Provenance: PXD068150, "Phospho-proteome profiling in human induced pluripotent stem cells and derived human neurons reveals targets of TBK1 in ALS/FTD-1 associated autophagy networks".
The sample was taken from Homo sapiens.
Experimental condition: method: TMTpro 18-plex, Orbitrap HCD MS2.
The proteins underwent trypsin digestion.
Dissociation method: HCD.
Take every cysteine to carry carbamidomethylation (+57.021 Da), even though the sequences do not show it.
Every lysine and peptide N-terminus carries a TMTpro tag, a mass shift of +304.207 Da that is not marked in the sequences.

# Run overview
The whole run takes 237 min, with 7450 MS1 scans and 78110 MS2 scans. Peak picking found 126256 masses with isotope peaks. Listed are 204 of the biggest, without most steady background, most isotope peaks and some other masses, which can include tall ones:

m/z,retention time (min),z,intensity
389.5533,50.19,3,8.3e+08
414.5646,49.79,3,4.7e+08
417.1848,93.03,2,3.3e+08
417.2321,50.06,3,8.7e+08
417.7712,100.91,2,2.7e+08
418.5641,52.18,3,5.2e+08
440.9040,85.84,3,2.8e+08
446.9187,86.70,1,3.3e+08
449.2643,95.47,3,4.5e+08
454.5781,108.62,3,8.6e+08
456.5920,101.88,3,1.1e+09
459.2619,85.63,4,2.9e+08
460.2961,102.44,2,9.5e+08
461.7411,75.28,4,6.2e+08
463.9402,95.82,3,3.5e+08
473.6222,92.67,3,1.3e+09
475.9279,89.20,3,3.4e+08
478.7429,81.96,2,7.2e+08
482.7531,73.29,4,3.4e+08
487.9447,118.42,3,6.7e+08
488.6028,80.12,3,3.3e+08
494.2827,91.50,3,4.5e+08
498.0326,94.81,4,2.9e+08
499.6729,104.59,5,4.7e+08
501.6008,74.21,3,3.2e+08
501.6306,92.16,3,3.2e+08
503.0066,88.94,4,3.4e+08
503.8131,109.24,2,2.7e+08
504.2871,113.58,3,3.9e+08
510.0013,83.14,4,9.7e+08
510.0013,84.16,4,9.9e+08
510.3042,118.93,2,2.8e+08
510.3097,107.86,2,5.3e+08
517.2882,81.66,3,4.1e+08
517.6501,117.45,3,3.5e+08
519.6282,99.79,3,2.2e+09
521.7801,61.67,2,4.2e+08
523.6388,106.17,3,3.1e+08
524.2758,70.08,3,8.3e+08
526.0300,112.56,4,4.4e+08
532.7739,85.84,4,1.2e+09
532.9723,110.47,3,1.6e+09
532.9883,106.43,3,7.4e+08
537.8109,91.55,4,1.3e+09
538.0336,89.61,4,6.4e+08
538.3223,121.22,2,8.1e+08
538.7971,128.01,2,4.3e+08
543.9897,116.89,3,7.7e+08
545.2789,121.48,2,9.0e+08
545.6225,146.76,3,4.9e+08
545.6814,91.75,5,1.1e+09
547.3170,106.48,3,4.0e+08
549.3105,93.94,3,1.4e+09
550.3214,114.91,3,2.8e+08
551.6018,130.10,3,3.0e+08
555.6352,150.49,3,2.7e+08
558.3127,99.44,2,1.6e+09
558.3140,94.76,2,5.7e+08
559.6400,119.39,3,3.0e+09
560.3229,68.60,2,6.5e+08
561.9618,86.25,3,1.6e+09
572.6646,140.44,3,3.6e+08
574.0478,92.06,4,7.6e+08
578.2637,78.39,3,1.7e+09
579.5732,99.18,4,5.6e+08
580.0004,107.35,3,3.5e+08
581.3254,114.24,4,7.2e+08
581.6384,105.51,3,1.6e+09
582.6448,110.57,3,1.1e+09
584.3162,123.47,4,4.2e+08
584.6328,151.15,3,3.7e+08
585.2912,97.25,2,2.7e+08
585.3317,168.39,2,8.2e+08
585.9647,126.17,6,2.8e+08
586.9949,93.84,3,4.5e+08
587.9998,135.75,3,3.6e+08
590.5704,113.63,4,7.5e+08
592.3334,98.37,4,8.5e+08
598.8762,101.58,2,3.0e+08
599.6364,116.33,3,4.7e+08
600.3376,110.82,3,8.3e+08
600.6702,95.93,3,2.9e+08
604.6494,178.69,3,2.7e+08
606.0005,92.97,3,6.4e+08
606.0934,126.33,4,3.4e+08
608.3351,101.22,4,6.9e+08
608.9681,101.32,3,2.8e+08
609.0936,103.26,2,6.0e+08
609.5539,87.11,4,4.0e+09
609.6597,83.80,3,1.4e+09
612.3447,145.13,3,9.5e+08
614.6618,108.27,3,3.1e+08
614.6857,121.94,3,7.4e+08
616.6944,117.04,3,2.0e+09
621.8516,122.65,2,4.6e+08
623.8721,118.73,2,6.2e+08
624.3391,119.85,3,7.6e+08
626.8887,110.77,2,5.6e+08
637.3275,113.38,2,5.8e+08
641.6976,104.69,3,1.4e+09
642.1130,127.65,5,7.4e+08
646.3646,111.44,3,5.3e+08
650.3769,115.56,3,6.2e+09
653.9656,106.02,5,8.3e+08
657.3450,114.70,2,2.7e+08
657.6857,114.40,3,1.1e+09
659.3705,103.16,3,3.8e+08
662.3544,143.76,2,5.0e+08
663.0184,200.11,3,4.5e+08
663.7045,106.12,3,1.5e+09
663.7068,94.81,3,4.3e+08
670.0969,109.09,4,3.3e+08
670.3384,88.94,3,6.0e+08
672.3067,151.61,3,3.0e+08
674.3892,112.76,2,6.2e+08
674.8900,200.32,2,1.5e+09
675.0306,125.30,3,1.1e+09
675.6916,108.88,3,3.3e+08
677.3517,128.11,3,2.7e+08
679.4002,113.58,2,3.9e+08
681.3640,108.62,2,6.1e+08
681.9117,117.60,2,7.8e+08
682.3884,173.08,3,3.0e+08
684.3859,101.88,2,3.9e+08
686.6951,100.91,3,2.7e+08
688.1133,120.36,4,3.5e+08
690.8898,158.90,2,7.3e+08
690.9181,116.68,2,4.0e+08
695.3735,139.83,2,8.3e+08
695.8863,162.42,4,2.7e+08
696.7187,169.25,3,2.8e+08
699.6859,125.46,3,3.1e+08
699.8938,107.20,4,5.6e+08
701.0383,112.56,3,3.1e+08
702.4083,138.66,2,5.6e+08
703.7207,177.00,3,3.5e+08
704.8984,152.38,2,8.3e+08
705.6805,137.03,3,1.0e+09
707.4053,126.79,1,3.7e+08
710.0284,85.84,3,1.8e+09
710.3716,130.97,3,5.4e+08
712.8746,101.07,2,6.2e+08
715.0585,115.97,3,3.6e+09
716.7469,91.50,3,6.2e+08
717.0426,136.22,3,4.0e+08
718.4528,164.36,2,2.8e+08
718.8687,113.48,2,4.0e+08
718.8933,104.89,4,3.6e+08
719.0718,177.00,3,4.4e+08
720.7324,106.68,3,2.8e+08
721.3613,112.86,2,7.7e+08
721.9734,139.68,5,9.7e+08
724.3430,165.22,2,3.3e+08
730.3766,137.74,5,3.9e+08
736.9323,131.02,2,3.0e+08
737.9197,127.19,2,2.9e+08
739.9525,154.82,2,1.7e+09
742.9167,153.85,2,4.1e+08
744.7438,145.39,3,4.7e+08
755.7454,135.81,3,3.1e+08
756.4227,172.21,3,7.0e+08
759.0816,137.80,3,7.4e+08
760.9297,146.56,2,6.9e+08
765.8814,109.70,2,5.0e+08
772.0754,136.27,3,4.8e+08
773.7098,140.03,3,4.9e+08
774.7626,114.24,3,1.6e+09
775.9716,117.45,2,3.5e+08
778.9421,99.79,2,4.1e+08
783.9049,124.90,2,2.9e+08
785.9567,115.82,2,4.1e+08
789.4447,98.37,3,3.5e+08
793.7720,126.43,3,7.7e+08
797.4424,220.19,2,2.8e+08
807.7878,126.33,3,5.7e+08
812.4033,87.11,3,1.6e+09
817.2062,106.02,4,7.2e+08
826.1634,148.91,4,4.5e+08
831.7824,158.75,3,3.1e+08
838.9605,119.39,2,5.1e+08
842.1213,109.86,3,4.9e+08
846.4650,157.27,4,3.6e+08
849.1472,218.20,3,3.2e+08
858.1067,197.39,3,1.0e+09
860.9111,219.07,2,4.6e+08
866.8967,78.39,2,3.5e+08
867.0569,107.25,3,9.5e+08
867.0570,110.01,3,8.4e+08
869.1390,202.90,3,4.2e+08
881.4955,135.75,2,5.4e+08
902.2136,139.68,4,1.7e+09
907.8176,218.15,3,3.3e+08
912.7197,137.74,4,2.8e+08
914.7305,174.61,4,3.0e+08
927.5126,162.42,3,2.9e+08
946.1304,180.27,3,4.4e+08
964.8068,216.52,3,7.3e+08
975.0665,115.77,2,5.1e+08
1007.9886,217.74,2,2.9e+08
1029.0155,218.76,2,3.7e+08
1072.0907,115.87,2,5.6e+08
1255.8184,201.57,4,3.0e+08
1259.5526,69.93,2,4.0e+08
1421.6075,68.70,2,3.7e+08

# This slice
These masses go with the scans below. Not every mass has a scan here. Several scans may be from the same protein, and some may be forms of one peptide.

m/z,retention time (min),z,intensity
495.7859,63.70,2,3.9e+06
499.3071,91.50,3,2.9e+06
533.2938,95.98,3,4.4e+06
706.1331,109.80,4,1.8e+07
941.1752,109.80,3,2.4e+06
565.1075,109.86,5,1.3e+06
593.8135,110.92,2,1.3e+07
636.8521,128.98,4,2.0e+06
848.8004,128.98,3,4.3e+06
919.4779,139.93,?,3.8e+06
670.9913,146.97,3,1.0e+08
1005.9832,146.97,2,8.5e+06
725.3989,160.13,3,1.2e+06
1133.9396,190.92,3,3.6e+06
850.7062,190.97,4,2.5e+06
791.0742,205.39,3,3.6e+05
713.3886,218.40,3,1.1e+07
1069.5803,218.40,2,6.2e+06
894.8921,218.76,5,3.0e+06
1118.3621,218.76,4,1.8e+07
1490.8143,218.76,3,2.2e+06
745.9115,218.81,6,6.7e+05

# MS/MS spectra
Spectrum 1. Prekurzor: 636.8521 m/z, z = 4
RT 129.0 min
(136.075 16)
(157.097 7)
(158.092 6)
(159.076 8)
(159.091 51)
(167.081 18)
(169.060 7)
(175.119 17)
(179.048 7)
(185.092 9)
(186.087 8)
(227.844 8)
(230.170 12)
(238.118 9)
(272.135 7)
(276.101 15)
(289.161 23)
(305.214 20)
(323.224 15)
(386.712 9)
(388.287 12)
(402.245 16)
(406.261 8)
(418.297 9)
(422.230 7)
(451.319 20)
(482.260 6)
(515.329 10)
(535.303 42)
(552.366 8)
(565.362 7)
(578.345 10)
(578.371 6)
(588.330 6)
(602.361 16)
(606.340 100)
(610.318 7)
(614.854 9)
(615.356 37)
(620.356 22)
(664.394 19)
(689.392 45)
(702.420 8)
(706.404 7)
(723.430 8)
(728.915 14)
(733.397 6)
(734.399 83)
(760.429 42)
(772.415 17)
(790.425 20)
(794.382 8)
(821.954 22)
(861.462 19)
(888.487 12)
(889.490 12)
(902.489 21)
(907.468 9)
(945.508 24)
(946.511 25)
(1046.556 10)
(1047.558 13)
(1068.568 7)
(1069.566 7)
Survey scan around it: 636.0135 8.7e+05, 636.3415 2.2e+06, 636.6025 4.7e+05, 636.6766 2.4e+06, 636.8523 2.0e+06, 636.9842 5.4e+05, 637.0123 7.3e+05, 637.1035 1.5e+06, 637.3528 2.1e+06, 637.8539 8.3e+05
Possible identities: {"LSDNPAWEGDKGNTK": "99%"}
Assigned peaks: 451.319 y(1), 552.366 y(2), 723.430 y(4), 578.371 y(5) 2+, 664.394 y(7) 2+, 728.915 y(8) 2+, 821.954 y(9) 2+, 418.297 b(1), 620.356 b(3), 734.399 b(4), 902.489 b(6), 706.404 y(4)-NH3, 159.091 imm W, 305.214 whole tag

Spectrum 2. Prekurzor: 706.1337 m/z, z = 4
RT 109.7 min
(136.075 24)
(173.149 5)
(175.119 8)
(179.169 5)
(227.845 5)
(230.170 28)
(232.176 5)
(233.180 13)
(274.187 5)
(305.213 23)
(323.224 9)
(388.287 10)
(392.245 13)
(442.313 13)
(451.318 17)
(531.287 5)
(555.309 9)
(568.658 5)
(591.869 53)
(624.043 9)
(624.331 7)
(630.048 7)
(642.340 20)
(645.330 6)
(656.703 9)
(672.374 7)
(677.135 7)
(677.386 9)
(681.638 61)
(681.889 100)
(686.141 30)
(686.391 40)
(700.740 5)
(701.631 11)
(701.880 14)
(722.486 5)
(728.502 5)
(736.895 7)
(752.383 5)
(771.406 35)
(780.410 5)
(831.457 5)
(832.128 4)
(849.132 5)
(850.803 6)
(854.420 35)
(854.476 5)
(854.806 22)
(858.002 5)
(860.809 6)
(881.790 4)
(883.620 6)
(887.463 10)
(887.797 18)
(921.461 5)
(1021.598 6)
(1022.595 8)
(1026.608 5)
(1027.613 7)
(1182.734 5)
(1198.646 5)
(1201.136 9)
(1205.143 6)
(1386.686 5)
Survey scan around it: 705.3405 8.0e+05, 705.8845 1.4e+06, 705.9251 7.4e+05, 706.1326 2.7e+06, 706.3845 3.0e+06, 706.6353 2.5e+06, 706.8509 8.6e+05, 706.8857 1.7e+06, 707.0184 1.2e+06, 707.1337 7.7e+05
Possible identities: {"SYSPDGKES(ph)PSDKK": "99%"}
Assigned peaks: 451.318 y(1), 883.620 y(2), 442.313 y(2) 2+, 1182.734 y(5), 591.869 y(5) 2+, 656.703 y(9) 3+, 392.245 b(1), 555.309 b(2), 642.340 b(3), 854.420 b(5), 672.374 b(7) 2+, 736.895 b(8) 2+, 624.331 b(3)-H2O, 771.406 b(9)-H3PO4 2+, 681.638 precursor-H3PO4 4+, 701.631 precursor-H2O 4+, 701.880 precursor-NH3 4+, 831.457 int(PDGKE), 136.075 imm Y, 305.213 whole tag, 681.889 precursor-H3PO4 4+ 13C

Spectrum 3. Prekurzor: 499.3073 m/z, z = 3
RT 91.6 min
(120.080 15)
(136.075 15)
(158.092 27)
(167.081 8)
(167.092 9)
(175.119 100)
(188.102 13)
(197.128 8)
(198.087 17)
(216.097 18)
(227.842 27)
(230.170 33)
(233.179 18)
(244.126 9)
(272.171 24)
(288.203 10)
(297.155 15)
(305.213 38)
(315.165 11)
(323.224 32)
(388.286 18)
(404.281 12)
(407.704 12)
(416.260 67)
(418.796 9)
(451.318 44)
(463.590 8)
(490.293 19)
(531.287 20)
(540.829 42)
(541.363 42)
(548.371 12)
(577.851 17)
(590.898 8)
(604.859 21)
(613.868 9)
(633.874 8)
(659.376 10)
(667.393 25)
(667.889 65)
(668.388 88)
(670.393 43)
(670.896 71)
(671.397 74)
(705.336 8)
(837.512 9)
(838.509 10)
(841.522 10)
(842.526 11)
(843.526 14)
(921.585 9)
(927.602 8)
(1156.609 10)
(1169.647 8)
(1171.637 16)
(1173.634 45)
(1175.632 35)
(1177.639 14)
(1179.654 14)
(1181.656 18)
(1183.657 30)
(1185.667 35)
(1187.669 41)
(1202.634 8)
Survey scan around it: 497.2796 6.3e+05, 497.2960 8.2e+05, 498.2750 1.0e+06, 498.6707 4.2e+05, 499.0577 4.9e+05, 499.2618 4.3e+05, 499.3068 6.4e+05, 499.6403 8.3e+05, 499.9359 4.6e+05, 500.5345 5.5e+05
Possible identities: {"VKEDQIR": "99%"}
Assigned peaks: 175.119 y(1), 288.203 y(2), 416.260 y(3), 531.287 y(4), 404.281 b(1), 418.796 b(2) 2+, 540.829 b(4) 2+, 604.859 b(5) 2+, 158.092 y(1)-NH3, 305.213 whole tag

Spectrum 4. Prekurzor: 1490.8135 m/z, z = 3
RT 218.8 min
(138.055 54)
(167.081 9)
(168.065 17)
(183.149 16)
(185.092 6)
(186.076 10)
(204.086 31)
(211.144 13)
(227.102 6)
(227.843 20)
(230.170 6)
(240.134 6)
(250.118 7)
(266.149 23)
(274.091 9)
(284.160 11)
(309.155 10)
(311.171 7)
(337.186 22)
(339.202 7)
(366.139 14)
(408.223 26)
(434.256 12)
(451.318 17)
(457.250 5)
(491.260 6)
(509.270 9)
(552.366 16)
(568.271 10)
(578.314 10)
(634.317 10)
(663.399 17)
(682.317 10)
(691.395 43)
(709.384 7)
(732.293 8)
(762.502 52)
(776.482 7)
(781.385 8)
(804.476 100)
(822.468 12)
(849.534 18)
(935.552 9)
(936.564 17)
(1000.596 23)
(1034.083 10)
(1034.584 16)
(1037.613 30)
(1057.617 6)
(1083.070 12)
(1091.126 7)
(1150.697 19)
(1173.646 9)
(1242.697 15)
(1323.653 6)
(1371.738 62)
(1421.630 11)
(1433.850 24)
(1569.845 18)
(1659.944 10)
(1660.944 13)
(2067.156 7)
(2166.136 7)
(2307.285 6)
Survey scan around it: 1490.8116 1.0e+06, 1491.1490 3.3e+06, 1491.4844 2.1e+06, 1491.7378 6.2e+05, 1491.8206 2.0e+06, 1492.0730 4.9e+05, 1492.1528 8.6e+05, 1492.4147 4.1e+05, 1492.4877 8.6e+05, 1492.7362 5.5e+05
Possible identities: {"ESGLLPVGGQEPPAAATSLLLPIQS(ph)PEPSVITSSPLTK": "90%"}
Assigned peaks: 451.318 y(1), 552.366 y(2), 762.502 y(4), 849.534 y(5), 936.564 y(6), 1037.613 y(7), 1150.697 y(8), 1433.850 y(11), 1659.944 y(13), 1083.070 y(17) 2+, 434.256 b(1), 578.314 b(3), 691.395 b(4), 804.476 b(5), 1000.596 b(7), 1057.617 b(8), 1242.697 b(10), 1371.738 b(11), 2067.156 y(17)-H3PO4, 1034.083 y(17)-H3PO4 2+, 663.399 a(4), 776.482 a(5), 167.081 int(PS-H2O), 183.149 int(LP-CO), 185.092 int(PS), 211.144 int(LP), 227.102 int(EP), 240.134 int(PAA), 266.149 int(PPA), 284.160 int(PSV), 311.171 int(PVGG), 337.186 int(PPAA), 339.202 int(PIQ), 408.223 int(PPAAA), 509.270 int(PPAAAT), 568.271 int(PVGGQE), 732.293 int(PIQS(ph)PE), 1034.584 y(17)-H3PO4 2+ 13C, 1660.944 y(13) 13C

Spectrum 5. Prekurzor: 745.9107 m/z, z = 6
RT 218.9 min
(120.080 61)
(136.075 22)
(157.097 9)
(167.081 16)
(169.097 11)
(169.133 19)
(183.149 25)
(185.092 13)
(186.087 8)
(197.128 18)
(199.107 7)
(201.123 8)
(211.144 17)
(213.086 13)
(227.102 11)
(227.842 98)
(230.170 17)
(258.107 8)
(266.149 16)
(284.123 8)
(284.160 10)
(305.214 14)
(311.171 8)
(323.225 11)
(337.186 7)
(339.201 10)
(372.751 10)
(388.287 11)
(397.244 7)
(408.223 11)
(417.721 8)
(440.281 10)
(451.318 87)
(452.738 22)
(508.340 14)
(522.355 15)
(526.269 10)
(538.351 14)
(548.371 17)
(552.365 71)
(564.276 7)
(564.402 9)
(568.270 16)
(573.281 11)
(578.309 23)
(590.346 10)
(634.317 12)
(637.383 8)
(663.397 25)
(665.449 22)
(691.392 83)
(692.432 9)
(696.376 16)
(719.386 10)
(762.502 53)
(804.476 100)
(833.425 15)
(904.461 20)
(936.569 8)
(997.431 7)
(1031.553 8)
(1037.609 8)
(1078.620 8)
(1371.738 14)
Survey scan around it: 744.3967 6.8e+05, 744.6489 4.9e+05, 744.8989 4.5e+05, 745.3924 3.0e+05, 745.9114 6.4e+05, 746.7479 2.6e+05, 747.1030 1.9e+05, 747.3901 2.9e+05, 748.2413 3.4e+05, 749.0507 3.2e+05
Possible identities: {"ESGLLPVGGQEPPAAATSLLLPIQS(ph)PEPSVITSSPLTK": "35%", "ESGLLPVGGQEPPAAATS(ph)LLLPIQSPEPSVITSSPLTK": "30%", "ESGLLPVGGQEPPAAAT(ph)SLLLPIQSPEPSVITSSPLTK": "15%", "ESGLLPVGGQEPPAAATSLLLPIQSPEPS(ph)VITSSPLTK": "5%"}
Assigned peaks (first sequence): 451.318 y(1), 552.365 y(2), 665.449 y(3), 762.502 y(4), 936.569 y(6), 1037.609 y(7), 578.309 b(3), 691.392 b(4), 804.476 b(5), 1371.738 b(11), 372.751 y(4)-H2O 2+, 663.397 a(4), 266.149 int(PPA), 284.160 int(PSV), 311.171 int(PVGG), 337.186 int(PPAA), 339.201 int(PIQ), 397.244 int(PSVI), 408.223 int(PPAAA), 568.270 int(PVGGQE), 305.214 whole tag

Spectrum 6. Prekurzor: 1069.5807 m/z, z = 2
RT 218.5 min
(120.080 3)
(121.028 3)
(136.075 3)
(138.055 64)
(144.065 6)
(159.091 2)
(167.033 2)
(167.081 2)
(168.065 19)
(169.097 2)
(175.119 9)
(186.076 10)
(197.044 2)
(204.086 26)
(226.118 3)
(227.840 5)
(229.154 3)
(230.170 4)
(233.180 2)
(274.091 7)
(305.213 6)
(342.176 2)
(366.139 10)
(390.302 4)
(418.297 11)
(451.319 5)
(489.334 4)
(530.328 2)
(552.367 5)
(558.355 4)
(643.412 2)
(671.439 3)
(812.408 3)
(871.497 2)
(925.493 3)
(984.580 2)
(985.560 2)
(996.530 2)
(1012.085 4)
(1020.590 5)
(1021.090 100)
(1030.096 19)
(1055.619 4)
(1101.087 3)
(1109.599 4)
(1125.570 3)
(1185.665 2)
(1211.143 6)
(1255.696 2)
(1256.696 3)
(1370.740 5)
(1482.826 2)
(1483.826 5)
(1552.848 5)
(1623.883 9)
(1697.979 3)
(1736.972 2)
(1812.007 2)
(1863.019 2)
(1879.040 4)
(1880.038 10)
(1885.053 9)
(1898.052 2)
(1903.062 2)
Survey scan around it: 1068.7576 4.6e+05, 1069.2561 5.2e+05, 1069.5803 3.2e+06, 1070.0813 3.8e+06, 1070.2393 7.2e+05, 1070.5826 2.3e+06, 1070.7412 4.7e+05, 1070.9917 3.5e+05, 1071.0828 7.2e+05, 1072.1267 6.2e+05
Possible identities: {"LAS(ph)LNAEALNNLLLER": "90%"}
Assigned peaks: 175.119 y(1), 530.328 y(4), 643.412 y(5), 871.497 y(7), 984.580 y(8), 1055.619 y(9), 1255.696 y(11), 1482.826 y(13), 418.297 b(1), 489.334 b(2), 558.355 b(3)-H3PO4, 671.439 b(4)-H3PO4, 985.560 b(7)-H3PO4, 390.302 a(1), 1020.590 precursor-H3PO4 2+, 305.213 whole tag

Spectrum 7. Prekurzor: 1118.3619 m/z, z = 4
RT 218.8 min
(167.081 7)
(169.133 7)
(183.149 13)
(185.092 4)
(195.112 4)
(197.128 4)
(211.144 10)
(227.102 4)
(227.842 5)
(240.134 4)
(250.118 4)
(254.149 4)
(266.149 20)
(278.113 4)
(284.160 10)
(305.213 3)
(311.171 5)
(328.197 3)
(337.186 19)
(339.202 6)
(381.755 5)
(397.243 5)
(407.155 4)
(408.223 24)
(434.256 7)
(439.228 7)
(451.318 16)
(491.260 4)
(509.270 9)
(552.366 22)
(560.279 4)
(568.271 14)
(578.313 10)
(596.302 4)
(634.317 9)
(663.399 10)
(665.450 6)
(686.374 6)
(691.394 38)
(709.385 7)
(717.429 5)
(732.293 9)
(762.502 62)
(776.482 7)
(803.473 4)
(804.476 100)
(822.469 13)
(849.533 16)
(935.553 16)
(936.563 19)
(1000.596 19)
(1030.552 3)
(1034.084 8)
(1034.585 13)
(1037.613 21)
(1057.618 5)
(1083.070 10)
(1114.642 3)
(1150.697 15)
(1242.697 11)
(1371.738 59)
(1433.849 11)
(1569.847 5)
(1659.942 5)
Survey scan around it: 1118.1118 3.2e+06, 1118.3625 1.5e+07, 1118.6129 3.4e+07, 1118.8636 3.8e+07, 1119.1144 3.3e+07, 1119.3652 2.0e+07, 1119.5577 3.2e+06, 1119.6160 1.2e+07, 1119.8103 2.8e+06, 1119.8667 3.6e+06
The same neutral mass as scan 4, in a different charge state and at about the same time. Recurring here: that scan's y(4), y(5), y(6), y(7), y(8), y(11), y(13) and y(17) 2+.
Possible identities: {"ESGLLPVGGQEPPAAATSLLLPIQS(ph)PEPSVITSSPLTK": "95%"}
Assigned peaks: 451.318 y(1), 552.366 y(2), 665.450 y(3), 762.502 y(4), 381.755 y(4) 2+, 849.533 y(5), 936.563 y(6), 1037.613 y(7), 1150.697 y(8), 1433.849 y(11), 717.429 y(11) 2+, 1659.942 y(13), 1083.070 y(17) 2+, 434.256 b(1), 578.313 b(3), 691.394 b(4), 804.476 b(5), 1000.596 b(7), 1057.618 b(8), 1114.642 b(9), 1242.697 b(10), 1371.738 b(11), 1034.084 y(17)-H3PO4 2+, 663.399 a(4), 776.482 a(5), 167.081 int(PS-H2O), 169.133 int(PV-CO), 183.149 int(LP-CO), 185.092 int(PS), 195.112 int(PP), 197.128 int(PV), 211.144 int(LP), 227.102 int(EP), 240.134 int(PAA), 254.149 int(PVG), 266.149 int(PPA), 284.160 int(PSV), 311.171 int(PVGG), 337.186 int(PPAA), 339.202 int(PIQ), 397.243 int(PSVI), 408.223 int(PPAAA), 439.228 int(PVGGQ), 509.270 int(PPAAAT), 568.271 int(PVGGQE), 732.293 int(PIQS(ph)PE), 305.213 whole tag, 1034.585 y(17)-H3PO4 2+ 13C

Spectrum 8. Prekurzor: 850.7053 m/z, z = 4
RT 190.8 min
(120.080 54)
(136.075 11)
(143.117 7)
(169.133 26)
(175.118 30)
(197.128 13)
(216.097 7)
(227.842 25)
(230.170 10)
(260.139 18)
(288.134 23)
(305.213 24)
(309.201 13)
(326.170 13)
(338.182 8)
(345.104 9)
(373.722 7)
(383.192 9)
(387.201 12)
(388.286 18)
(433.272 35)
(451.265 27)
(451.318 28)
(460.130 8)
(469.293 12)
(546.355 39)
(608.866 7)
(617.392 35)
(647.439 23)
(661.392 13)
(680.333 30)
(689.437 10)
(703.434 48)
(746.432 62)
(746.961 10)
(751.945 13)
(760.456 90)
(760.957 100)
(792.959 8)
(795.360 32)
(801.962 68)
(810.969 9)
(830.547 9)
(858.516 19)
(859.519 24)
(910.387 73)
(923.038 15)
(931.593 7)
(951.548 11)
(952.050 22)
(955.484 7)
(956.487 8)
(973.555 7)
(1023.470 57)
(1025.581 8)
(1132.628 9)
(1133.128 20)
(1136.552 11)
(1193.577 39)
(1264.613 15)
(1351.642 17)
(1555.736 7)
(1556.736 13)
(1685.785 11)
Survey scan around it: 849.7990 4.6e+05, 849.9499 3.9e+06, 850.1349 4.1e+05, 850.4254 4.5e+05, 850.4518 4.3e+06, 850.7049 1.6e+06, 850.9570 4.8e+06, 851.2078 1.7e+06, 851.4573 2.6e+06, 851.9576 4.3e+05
Possible identities: {"QLAELNKNPVEGFSAGLIDDNDLYR": "99%"}
Assigned peaks: 175.118 y(1), 338.182 y(2), 451.265 y(3), 680.333 y(5), 795.360 y(6), 910.387 y(7), 1023.470 y(8), 1136.552 y(9), 1193.577 y(10), 1264.613 y(11), 1351.642 y(12), 1555.736 y(14), 433.272 b(1), 546.355 b(2), 617.392 b(3), 746.432 b(4), 859.519 b(5), 973.555 b(6), 703.434 b(7) 2+, 760.456 b(8) 2+, 858.516 b(10) 2+, 923.038 b(11) 2+, 951.548 b(12) 2+, 1132.628 b(16) 2+, 751.945 b(8)-NH3 2+, 169.133 int(PV-CO), 197.128 int(PV), 216.097 int(SAG), 326.170 int(PVE), 345.104 int(DDN), 383.192 int(PVEG), 460.130 int(DDND), 661.392 int(NKN), 120.080 imm F, 136.075 imm Y, 305.213 whole tag, 760.957 b(8) 2+ 13C, 952.050 b(12) 2+ 13C, 1133.128 b(16) 2+ 13C

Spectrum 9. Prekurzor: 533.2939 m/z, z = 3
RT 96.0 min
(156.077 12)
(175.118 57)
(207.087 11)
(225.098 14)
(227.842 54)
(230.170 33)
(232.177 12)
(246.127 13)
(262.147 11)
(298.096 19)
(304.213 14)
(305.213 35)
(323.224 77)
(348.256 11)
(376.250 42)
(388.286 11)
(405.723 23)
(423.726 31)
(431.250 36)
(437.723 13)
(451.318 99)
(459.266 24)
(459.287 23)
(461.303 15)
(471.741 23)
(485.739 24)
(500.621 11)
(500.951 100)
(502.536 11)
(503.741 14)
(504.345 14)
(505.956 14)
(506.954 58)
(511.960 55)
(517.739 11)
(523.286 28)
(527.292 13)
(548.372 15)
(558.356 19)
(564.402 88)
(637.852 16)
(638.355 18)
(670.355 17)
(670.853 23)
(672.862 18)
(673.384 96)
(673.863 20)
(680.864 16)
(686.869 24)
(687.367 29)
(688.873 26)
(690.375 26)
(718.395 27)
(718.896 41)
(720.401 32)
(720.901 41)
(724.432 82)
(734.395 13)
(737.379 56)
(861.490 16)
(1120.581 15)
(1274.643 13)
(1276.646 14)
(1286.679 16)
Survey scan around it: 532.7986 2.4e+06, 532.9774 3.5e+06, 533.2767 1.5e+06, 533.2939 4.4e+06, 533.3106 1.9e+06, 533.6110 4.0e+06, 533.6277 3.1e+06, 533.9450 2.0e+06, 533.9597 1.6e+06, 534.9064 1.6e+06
Possible identities: {"AM(ox)VDHCLK": "99%"}
Assigned peaks: 451.318 y(1), 564.402 y(2), 724.432 y(3), 861.490 y(4), 431.250 y(4) 2+, 376.250 b(1), 523.286 b(2), 737.379 b(4), 437.723 b(5) 2+, 517.739 b(6) 2+, 459.287 b(2)-CH4SO, 558.356 b(3)-CH4SO, 673.384 b(4)-CH4SO, 348.256 a(1), 511.960 precursor-CH4SO 3+, 527.292 precursor-H2O 3+, 305.213 whole tag

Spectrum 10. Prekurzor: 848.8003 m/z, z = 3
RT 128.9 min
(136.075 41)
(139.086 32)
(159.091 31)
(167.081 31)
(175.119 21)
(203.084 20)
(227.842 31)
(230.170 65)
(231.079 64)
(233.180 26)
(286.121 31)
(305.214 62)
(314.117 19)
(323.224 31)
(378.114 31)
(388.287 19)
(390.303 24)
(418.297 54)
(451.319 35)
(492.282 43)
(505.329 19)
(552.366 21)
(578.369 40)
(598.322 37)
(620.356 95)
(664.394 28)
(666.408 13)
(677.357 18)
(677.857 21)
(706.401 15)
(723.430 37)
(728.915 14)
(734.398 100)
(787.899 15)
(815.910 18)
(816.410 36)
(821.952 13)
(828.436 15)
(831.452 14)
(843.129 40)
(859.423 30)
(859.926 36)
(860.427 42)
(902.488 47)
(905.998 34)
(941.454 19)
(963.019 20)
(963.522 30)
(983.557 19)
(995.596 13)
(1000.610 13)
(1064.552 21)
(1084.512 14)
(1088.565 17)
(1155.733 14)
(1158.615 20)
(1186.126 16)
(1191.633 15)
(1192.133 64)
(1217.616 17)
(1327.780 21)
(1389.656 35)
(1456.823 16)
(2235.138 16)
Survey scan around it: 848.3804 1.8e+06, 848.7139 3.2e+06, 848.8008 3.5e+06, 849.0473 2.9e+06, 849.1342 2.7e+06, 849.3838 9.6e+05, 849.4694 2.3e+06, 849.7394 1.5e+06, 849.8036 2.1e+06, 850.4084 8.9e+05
Same neutral mass as scan 1, in a different charge state and at about the same time. Shared peaks include that scan's b(6), y(1), y(2), y(4), y(5) 2+, y(7) 2+, y(8) 2+ and y(9) 2+.
Possible identities: {"LSDNPAWEGDKGNTK": "99%"}
Assigned peaks: 451.319 y(1), 552.366 y(2), 666.408 y(3), 723.430 y(4), 1155.733 y(5), 578.369 y(5) 2+, 1327.780 y(7), 664.394 y(7) 2+, 1456.823 y(8), 728.915 y(8) 2+, 821.952 y(9) 2+, 905.998 y(11) 2+, 963.019 y(12) 2+, 418.297 b(1), 505.329 b(2), 620.356 b(3), 734.398 b(4), 831.452 b(5), 902.488 b(6), 1088.565 b(7), 1217.616 b(8), 1389.656 b(10), 706.401 y(4)-NH3, 390.303 a(1), 843.129 precursor-NH3 3+, 159.091 imm W, 305.214 whole tag, 963.522 y(12) 2+ 13C

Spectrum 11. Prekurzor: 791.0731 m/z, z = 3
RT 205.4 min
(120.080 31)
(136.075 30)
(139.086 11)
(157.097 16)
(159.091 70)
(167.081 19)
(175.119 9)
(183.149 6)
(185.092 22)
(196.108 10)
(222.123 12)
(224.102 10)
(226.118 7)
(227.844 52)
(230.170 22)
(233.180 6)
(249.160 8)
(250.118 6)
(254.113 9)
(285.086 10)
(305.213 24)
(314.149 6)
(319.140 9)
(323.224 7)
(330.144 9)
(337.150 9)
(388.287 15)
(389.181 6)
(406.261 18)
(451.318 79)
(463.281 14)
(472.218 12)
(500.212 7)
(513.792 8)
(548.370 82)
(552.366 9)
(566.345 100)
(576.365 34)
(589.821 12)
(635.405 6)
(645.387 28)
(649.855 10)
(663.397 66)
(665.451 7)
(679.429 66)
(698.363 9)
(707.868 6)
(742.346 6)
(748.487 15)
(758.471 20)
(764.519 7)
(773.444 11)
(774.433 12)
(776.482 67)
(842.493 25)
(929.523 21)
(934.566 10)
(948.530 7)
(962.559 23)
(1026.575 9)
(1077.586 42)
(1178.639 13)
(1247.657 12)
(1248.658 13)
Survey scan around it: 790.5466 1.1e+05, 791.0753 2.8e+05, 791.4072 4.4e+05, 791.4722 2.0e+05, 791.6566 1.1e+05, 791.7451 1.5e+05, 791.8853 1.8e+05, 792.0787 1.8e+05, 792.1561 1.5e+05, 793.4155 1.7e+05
Possible identities: {"TGLSLWDTS(ph)PSYIDK": "99%"}
Assigned peaks: 451.318 y(1), 566.345 y(2), 679.429 y(3), 842.493 y(4), 929.523 y(5), 1026.575 y(6), 513.792 y(6) 2+, 406.261 b(1), 463.281 b(2), 576.365 b(3), 663.397 b(4), 776.482 b(5), 962.559 b(6), 1077.586 b(7), 1178.639 b(8), 645.387 b(4)-H2O, 758.471 b(5)-H2O, 1247.657 b(9)-H3PO4, 548.370 a(3), 635.405 a(4), 748.487 a(5), 934.566 a(6), 157.097 int(PS-CO), 167.081 int(PS-H2O), 185.092 int(PS), 136.075 imm Y, 159.091 imm W, 305.213 whole tag, 1248.658 b(9)-H3PO4 13C

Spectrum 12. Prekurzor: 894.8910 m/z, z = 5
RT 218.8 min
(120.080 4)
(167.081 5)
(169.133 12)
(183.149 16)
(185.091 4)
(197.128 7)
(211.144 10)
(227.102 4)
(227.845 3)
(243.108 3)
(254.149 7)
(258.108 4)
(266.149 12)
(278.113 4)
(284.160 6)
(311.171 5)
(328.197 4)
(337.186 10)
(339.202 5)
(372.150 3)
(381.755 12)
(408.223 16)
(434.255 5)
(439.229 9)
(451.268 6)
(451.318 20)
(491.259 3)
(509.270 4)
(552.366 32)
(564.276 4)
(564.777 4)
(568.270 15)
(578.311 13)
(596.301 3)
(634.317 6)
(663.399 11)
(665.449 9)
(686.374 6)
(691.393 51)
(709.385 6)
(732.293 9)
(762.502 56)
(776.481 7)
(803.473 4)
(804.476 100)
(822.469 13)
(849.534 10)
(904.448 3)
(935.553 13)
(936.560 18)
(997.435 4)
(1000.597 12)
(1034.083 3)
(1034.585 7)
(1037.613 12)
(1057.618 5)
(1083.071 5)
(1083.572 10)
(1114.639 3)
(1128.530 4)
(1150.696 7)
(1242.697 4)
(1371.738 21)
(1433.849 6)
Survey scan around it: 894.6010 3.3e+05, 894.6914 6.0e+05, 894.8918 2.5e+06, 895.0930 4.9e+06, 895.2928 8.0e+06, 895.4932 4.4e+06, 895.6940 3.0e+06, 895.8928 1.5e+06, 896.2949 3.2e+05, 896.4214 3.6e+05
Same neutral mass as scan 4, in a different charge state and at about the same time. Recurring here: that scan's y(2), y(4), y(5), y(6), y(7), y(8), y(11) and y(17) 2+.
Possible identities: {"ESGLLPVGGQEPPAAATSLLLPIQS(ph)PEPSVITSSPLTK": "95%"}
Assigned peaks: 451.318 y(1), 552.366 y(2), 665.449 y(3), 762.502 y(4), 381.755 y(4) 2+, 849.534 y(5), 936.560 y(6), 1037.613 y(7), 1150.696 y(8), 1433.849 y(11), 1083.071 y(17) 2+, 434.255 b(1), 578.311 b(3), 691.393 b(4), 804.476 b(5), 1000.597 b(7), 1057.618 b(8), 1114.639 b(9), 1242.697 b(10), 1371.738 b(11), 1034.083 y(17)-H3PO4 2+, 663.399 a(4), 776.481 a(5), 167.081 int(PS-H2O), 169.133 int(PV-CO), 183.149 int(LP-CO), 185.091 int(PS), 197.128 int(PV), 211.144 int(LP), 227.102 int(EP), 243.108 int(GGQ), 254.149 int(PVG), 258.108 int(QE), 266.149 int(PPA), 284.160 int(PSV), 311.171 int(PVGG), 337.186 int(PPAA), 339.202 int(PIQ), 372.150 int(GGQE), 408.223 int(PPAAA), 439.229 int(PVGGQ), 509.270 int(PPAAAT), 568.270 int(PVGGQE), 732.293 int(PIQS(ph)PE), 1034.585 y(17)-H3PO4 2+ 13C, 1083.572 y(17) 2+ 13C

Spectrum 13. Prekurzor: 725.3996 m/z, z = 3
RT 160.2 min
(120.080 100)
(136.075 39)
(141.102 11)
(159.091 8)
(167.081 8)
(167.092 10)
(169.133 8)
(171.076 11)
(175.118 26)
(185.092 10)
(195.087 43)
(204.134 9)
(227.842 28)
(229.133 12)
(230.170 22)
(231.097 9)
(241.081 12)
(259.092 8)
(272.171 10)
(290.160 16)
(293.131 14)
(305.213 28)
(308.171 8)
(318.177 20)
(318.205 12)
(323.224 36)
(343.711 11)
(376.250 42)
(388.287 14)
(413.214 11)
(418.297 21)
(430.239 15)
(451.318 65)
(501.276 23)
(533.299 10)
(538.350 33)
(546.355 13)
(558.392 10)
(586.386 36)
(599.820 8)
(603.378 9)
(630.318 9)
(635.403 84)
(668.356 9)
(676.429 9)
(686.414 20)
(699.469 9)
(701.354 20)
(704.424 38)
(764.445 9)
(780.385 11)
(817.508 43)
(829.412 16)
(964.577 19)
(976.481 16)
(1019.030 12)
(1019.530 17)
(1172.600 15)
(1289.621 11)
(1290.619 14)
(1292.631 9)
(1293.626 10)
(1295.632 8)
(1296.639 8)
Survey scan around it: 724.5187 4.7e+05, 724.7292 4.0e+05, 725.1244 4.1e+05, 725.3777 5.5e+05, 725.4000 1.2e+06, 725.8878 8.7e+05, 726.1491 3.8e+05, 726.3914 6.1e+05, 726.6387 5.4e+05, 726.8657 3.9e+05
Possible identities: {"LQGTLFSTEEEPSK": "99%"}
Assigned peaks: 451.318 y(1), 538.350 y(2), 635.403 y(3), 318.205 y(3) 2+, 764.445 y(4), 418.297 b(1), 546.355 b(2), 603.378 b(3), 704.424 b(4), 817.508 b(5), 964.577 b(6), 686.414 b(4)-H2O, 676.429 a(4), 120.080 imm F, 305.213 whole tag

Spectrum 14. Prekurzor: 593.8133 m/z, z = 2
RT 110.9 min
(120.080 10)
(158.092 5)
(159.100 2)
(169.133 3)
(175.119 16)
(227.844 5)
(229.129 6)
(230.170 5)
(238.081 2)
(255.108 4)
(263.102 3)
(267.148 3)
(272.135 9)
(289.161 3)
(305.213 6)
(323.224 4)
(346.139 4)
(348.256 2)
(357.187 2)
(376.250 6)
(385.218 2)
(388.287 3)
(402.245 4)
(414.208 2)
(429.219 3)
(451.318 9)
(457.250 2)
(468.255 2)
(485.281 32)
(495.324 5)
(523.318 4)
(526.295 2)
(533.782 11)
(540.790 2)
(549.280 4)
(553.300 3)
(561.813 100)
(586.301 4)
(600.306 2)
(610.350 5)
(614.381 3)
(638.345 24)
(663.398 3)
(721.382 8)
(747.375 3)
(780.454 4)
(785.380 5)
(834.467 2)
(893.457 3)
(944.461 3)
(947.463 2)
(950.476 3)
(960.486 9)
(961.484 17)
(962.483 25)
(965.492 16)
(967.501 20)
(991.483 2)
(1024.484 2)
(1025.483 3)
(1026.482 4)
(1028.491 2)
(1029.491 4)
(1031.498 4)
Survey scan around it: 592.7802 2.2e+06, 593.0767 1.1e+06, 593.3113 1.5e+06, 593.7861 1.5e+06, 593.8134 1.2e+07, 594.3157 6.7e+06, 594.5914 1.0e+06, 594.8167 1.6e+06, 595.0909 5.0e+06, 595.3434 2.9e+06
Possible identities: {"AFDM(ox)INR": "99%"}
Assigned peaks: 175.119 y(1), 289.161 y(2), 402.245 y(3), 549.280 y(4), 376.250 b(1), 523.318 b(2), 638.345 b(3), 785.380 b(4), 158.092 y(1)-NH3, 272.135 y(2)-NH3, 385.218 y(3)-NH3, 485.281 y(4)-CH4SO, 600.306 y(5)-CH4SO, 747.375 y(6)-CH4SO, 721.382 b(4)-CH4SO, 834.467 b(5)-CH4SO, 348.256 a(1), 495.324 a(2), 610.350 a(3), 561.813 precursor-CH4SO 2+, 120.080 imm F, 305.213 whole tag

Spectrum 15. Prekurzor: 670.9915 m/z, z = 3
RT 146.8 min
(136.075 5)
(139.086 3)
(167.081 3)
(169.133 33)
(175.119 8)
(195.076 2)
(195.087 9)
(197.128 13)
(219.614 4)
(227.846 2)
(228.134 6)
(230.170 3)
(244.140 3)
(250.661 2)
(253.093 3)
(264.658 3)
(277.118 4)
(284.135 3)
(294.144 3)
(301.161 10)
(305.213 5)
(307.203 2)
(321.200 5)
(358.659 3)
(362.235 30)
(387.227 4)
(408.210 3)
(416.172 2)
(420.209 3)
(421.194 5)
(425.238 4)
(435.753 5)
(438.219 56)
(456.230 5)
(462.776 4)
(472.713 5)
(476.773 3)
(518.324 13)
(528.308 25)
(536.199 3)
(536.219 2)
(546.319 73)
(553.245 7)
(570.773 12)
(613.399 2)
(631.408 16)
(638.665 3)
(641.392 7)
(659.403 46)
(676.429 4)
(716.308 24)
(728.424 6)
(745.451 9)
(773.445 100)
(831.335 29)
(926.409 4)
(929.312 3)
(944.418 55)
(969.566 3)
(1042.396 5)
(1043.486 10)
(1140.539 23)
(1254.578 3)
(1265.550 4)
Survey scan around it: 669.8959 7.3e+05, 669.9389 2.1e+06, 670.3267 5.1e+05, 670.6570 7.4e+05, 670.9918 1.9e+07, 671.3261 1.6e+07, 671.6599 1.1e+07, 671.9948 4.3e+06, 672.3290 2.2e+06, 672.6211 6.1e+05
Possible identities: {"GPSLNPVLDYDHGS(ph)R": "99%"}
Assigned peaks: 175.119 y(1), 536.199 y(4), 929.312 y(7), 1042.396 y(8), 362.235 b(1), 546.319 b(3), 659.403 b(4), 773.445 b(5), 969.566 b(7), 244.140 y(2)-H3PO4, 301.161 y(3)-H3PO4, 438.219 y(4)-H3PO4, 219.614 y(4)-H3PO4 2+, 553.245 y(5)-H3PO4, 716.308 y(6)-H3PO4, 358.659 y(6)-H3PO4 2+, 831.335 y(7)-H3PO4, 416.172 y(7)-H3PO4 2+, 944.418 y(8)-H3PO4, 472.713 y(8)-H3PO4 2+, 1043.486 y(9)-H3PO4, 1140.539 y(10)-H3PO4, 570.773 y(10)-H3PO4 2+, 1254.578 y(11)-H3PO4, 528.308 b(3)-H2O, 641.392 b(4)-H2O, 518.324 a(3), 631.408 a(4), 745.451 a(5), 169.133 int(PV-CO), 195.087 int(HG), 197.128 int(PV), 228.134 int(LN), 253.093 int(DH), 425.238 int(PVLD), 136.075 imm Y, 305.213 whole tag

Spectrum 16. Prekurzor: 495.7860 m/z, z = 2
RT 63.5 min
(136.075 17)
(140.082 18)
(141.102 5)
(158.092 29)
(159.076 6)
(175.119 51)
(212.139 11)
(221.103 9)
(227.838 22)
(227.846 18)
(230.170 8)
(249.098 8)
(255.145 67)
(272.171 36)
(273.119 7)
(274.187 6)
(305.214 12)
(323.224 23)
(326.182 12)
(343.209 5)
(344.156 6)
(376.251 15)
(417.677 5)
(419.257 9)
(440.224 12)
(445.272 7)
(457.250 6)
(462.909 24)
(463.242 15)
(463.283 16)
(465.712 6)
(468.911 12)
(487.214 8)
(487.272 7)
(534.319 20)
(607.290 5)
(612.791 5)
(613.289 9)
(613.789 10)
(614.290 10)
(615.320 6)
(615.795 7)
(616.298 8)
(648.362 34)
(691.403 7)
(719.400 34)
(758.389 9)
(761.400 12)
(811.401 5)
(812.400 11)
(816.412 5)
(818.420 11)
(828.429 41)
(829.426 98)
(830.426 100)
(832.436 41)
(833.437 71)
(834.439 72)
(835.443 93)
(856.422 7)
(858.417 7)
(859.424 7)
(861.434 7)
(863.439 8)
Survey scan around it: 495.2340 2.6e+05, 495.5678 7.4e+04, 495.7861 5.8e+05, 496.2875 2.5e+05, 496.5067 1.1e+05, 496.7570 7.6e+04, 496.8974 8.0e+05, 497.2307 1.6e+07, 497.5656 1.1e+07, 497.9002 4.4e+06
Possible identities: {"ASANAPR": "99%"}
Assigned peaks: 175.119 y(1), 272.171 y(2), 343.209 y(3), 457.250 y(4), 615.320 y(6), 376.251 b(1), 463.283 b(2), 534.319 b(3), 648.362 b(4), 719.400 b(5), 158.092 y(1)-NH3, 255.145 y(2)-NH3, 326.182 y(3)-NH3, 440.224 y(4)-NH3, 445.272 b(2)-H2O, 691.403 a(5), 487.272 precursor-NH3 2+, 273.119 int(SAN), 344.156 int(SANA), 305.214 whole tag

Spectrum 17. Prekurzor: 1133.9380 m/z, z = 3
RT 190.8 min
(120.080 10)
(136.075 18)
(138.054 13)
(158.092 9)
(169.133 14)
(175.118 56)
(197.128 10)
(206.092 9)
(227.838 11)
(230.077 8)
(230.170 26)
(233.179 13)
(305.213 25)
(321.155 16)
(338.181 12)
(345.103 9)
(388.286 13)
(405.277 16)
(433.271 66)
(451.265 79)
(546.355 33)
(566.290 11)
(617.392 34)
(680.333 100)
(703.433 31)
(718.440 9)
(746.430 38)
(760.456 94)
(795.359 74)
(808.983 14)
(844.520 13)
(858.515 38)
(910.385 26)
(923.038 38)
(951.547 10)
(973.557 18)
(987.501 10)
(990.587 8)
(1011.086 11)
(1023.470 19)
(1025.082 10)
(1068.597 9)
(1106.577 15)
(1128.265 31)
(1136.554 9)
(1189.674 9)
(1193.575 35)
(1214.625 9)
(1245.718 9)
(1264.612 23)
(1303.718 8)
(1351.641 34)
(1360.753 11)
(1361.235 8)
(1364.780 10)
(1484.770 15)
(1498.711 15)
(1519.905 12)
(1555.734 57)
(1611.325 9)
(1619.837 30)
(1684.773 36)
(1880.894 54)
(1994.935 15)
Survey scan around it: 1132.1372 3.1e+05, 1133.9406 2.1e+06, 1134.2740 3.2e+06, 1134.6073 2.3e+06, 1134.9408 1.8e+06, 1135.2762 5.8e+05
Same neutral mass as scan 8, in a different charge state and at about the same time. Shared peaks include scan 8's y(6), y(7), y(8), y(9), y(10), y(11), y(12) and y(14).
Possible identities: {"QLAELNKNPVEGFSAGLIDDNDLYR": "99%"}
Assigned peaks: 175.118 y(1), 338.181 y(2), 451.265 y(3), 566.290 y(4), 680.333 y(5), 795.359 y(6), 910.385 y(7), 1023.470 y(8), 1136.554 y(9), 1193.575 y(10), 1264.612 y(11), 1351.641 y(12), 1498.711 y(13), 1555.734 y(14), 1684.773 y(15), 1880.894 y(17), 1994.935 y(18), 433.271 b(1), 546.355 b(2), 617.392 b(3), 746.430 b(4), 973.557 b(6), 703.433 b(7) 2+, 1519.905 b(8), 760.456 b(8) 2+, 808.983 b(9) 2+, 858.515 b(10) 2+, 923.038 b(11) 2+, 951.547 b(12) 2+, 1025.082 b(13) 2+, 1068.597 b(14) 2+, 1245.718 b(18) 2+, 158.092 y(1)-NH3, 321.155 y(2)-NH3, 405.277 a(1), 718.440 a(4), 1128.265 precursor-NH3 3+, 169.133 int(PV-CO), 197.128 int(PV), 230.077 int(DN), 345.103 int(DDN), 120.080 imm F, 136.075 imm Y, 305.213 whole tag

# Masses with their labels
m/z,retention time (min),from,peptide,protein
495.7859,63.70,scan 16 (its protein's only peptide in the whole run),ASANAPR,PLEKHG2 (rests on one peptide)
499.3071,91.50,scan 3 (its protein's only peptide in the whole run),VKEDQIR,MACO1 (rests on one peptide)
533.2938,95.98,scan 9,AM(ox)VDHCLK,MATR3
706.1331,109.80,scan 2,SYSPDGKES(ph)PSDKK,MATR3
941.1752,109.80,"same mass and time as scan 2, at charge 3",SYSPDGKES(ph)PSDKK,MATR3
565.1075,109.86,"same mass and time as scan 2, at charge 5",SYSPDGKES(ph)PSDKK,MATR3
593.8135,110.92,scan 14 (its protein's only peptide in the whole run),AFDM(ox)INR,CPVL (rests on one peptide)
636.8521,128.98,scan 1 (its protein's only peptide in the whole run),LSDNPAWEGDKGNTK,RTF2 (rests on one peptide)
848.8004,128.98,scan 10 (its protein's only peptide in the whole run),LSDNPAWEGDKGNTK,RTF2 (rests on one peptide)
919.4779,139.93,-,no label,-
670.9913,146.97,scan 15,GPSLNPVLDYDHGS(ph)R,MATR3
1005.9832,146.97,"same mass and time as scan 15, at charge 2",GPSLNPVLDYDHGS(ph)R,MATR3
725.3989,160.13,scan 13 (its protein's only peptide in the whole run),LQGTLFSTEEEPSK,CA14 (rests on one peptide)
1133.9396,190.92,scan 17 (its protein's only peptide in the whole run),QLAELNKNPVEGFSAGLIDDNDLYR,UBE2G1 (rests on one peptide)
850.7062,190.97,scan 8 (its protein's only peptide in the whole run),QLAELNKNPVEGFSAGLIDDNDLYR,UBE2G1 (rests on one peptide)
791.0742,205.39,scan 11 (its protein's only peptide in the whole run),TGLSLWDTS(ph)PSYIDK,CHEK1 (rests on one peptide)
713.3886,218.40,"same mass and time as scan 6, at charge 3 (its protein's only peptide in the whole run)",LAS(ph)LNAEALNNLLLER,BAHD1 (rests on one peptide)
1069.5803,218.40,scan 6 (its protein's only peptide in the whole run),LAS(ph)LNAEALNNLLLER,BAHD1 (rests on one peptide)
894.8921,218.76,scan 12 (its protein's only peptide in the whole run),ESGLLPVGGQEPPAAATSLLLPIQS(ph)PEPSVITSSPLTK,DCP1B (rests on one peptide)
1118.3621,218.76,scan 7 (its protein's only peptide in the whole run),ESGLLPVGGQEPPAAATSLLLPIQS(ph)PEPSVITSSPLTK,DCP1B (rests on one peptide)
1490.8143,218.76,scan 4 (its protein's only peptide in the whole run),ESGLLPVGGQEPPAAATSLLLPIQS(ph)PEPSVITSSPLTK,DCP1B (rests on one peptide)
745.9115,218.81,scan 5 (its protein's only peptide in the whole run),ESGLLPVGGQEPPAAATSLLLPIQS(ph)PEPSVITSSPLTK (site uncertain),DCP1B (rests on one peptide)

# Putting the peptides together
- Scans 2, 9 and 15: 3 peptides of Matrin-3 (MATR3, P43243). These scans cover residues 193-207, 547-554 and 596-609 of its 847 residues.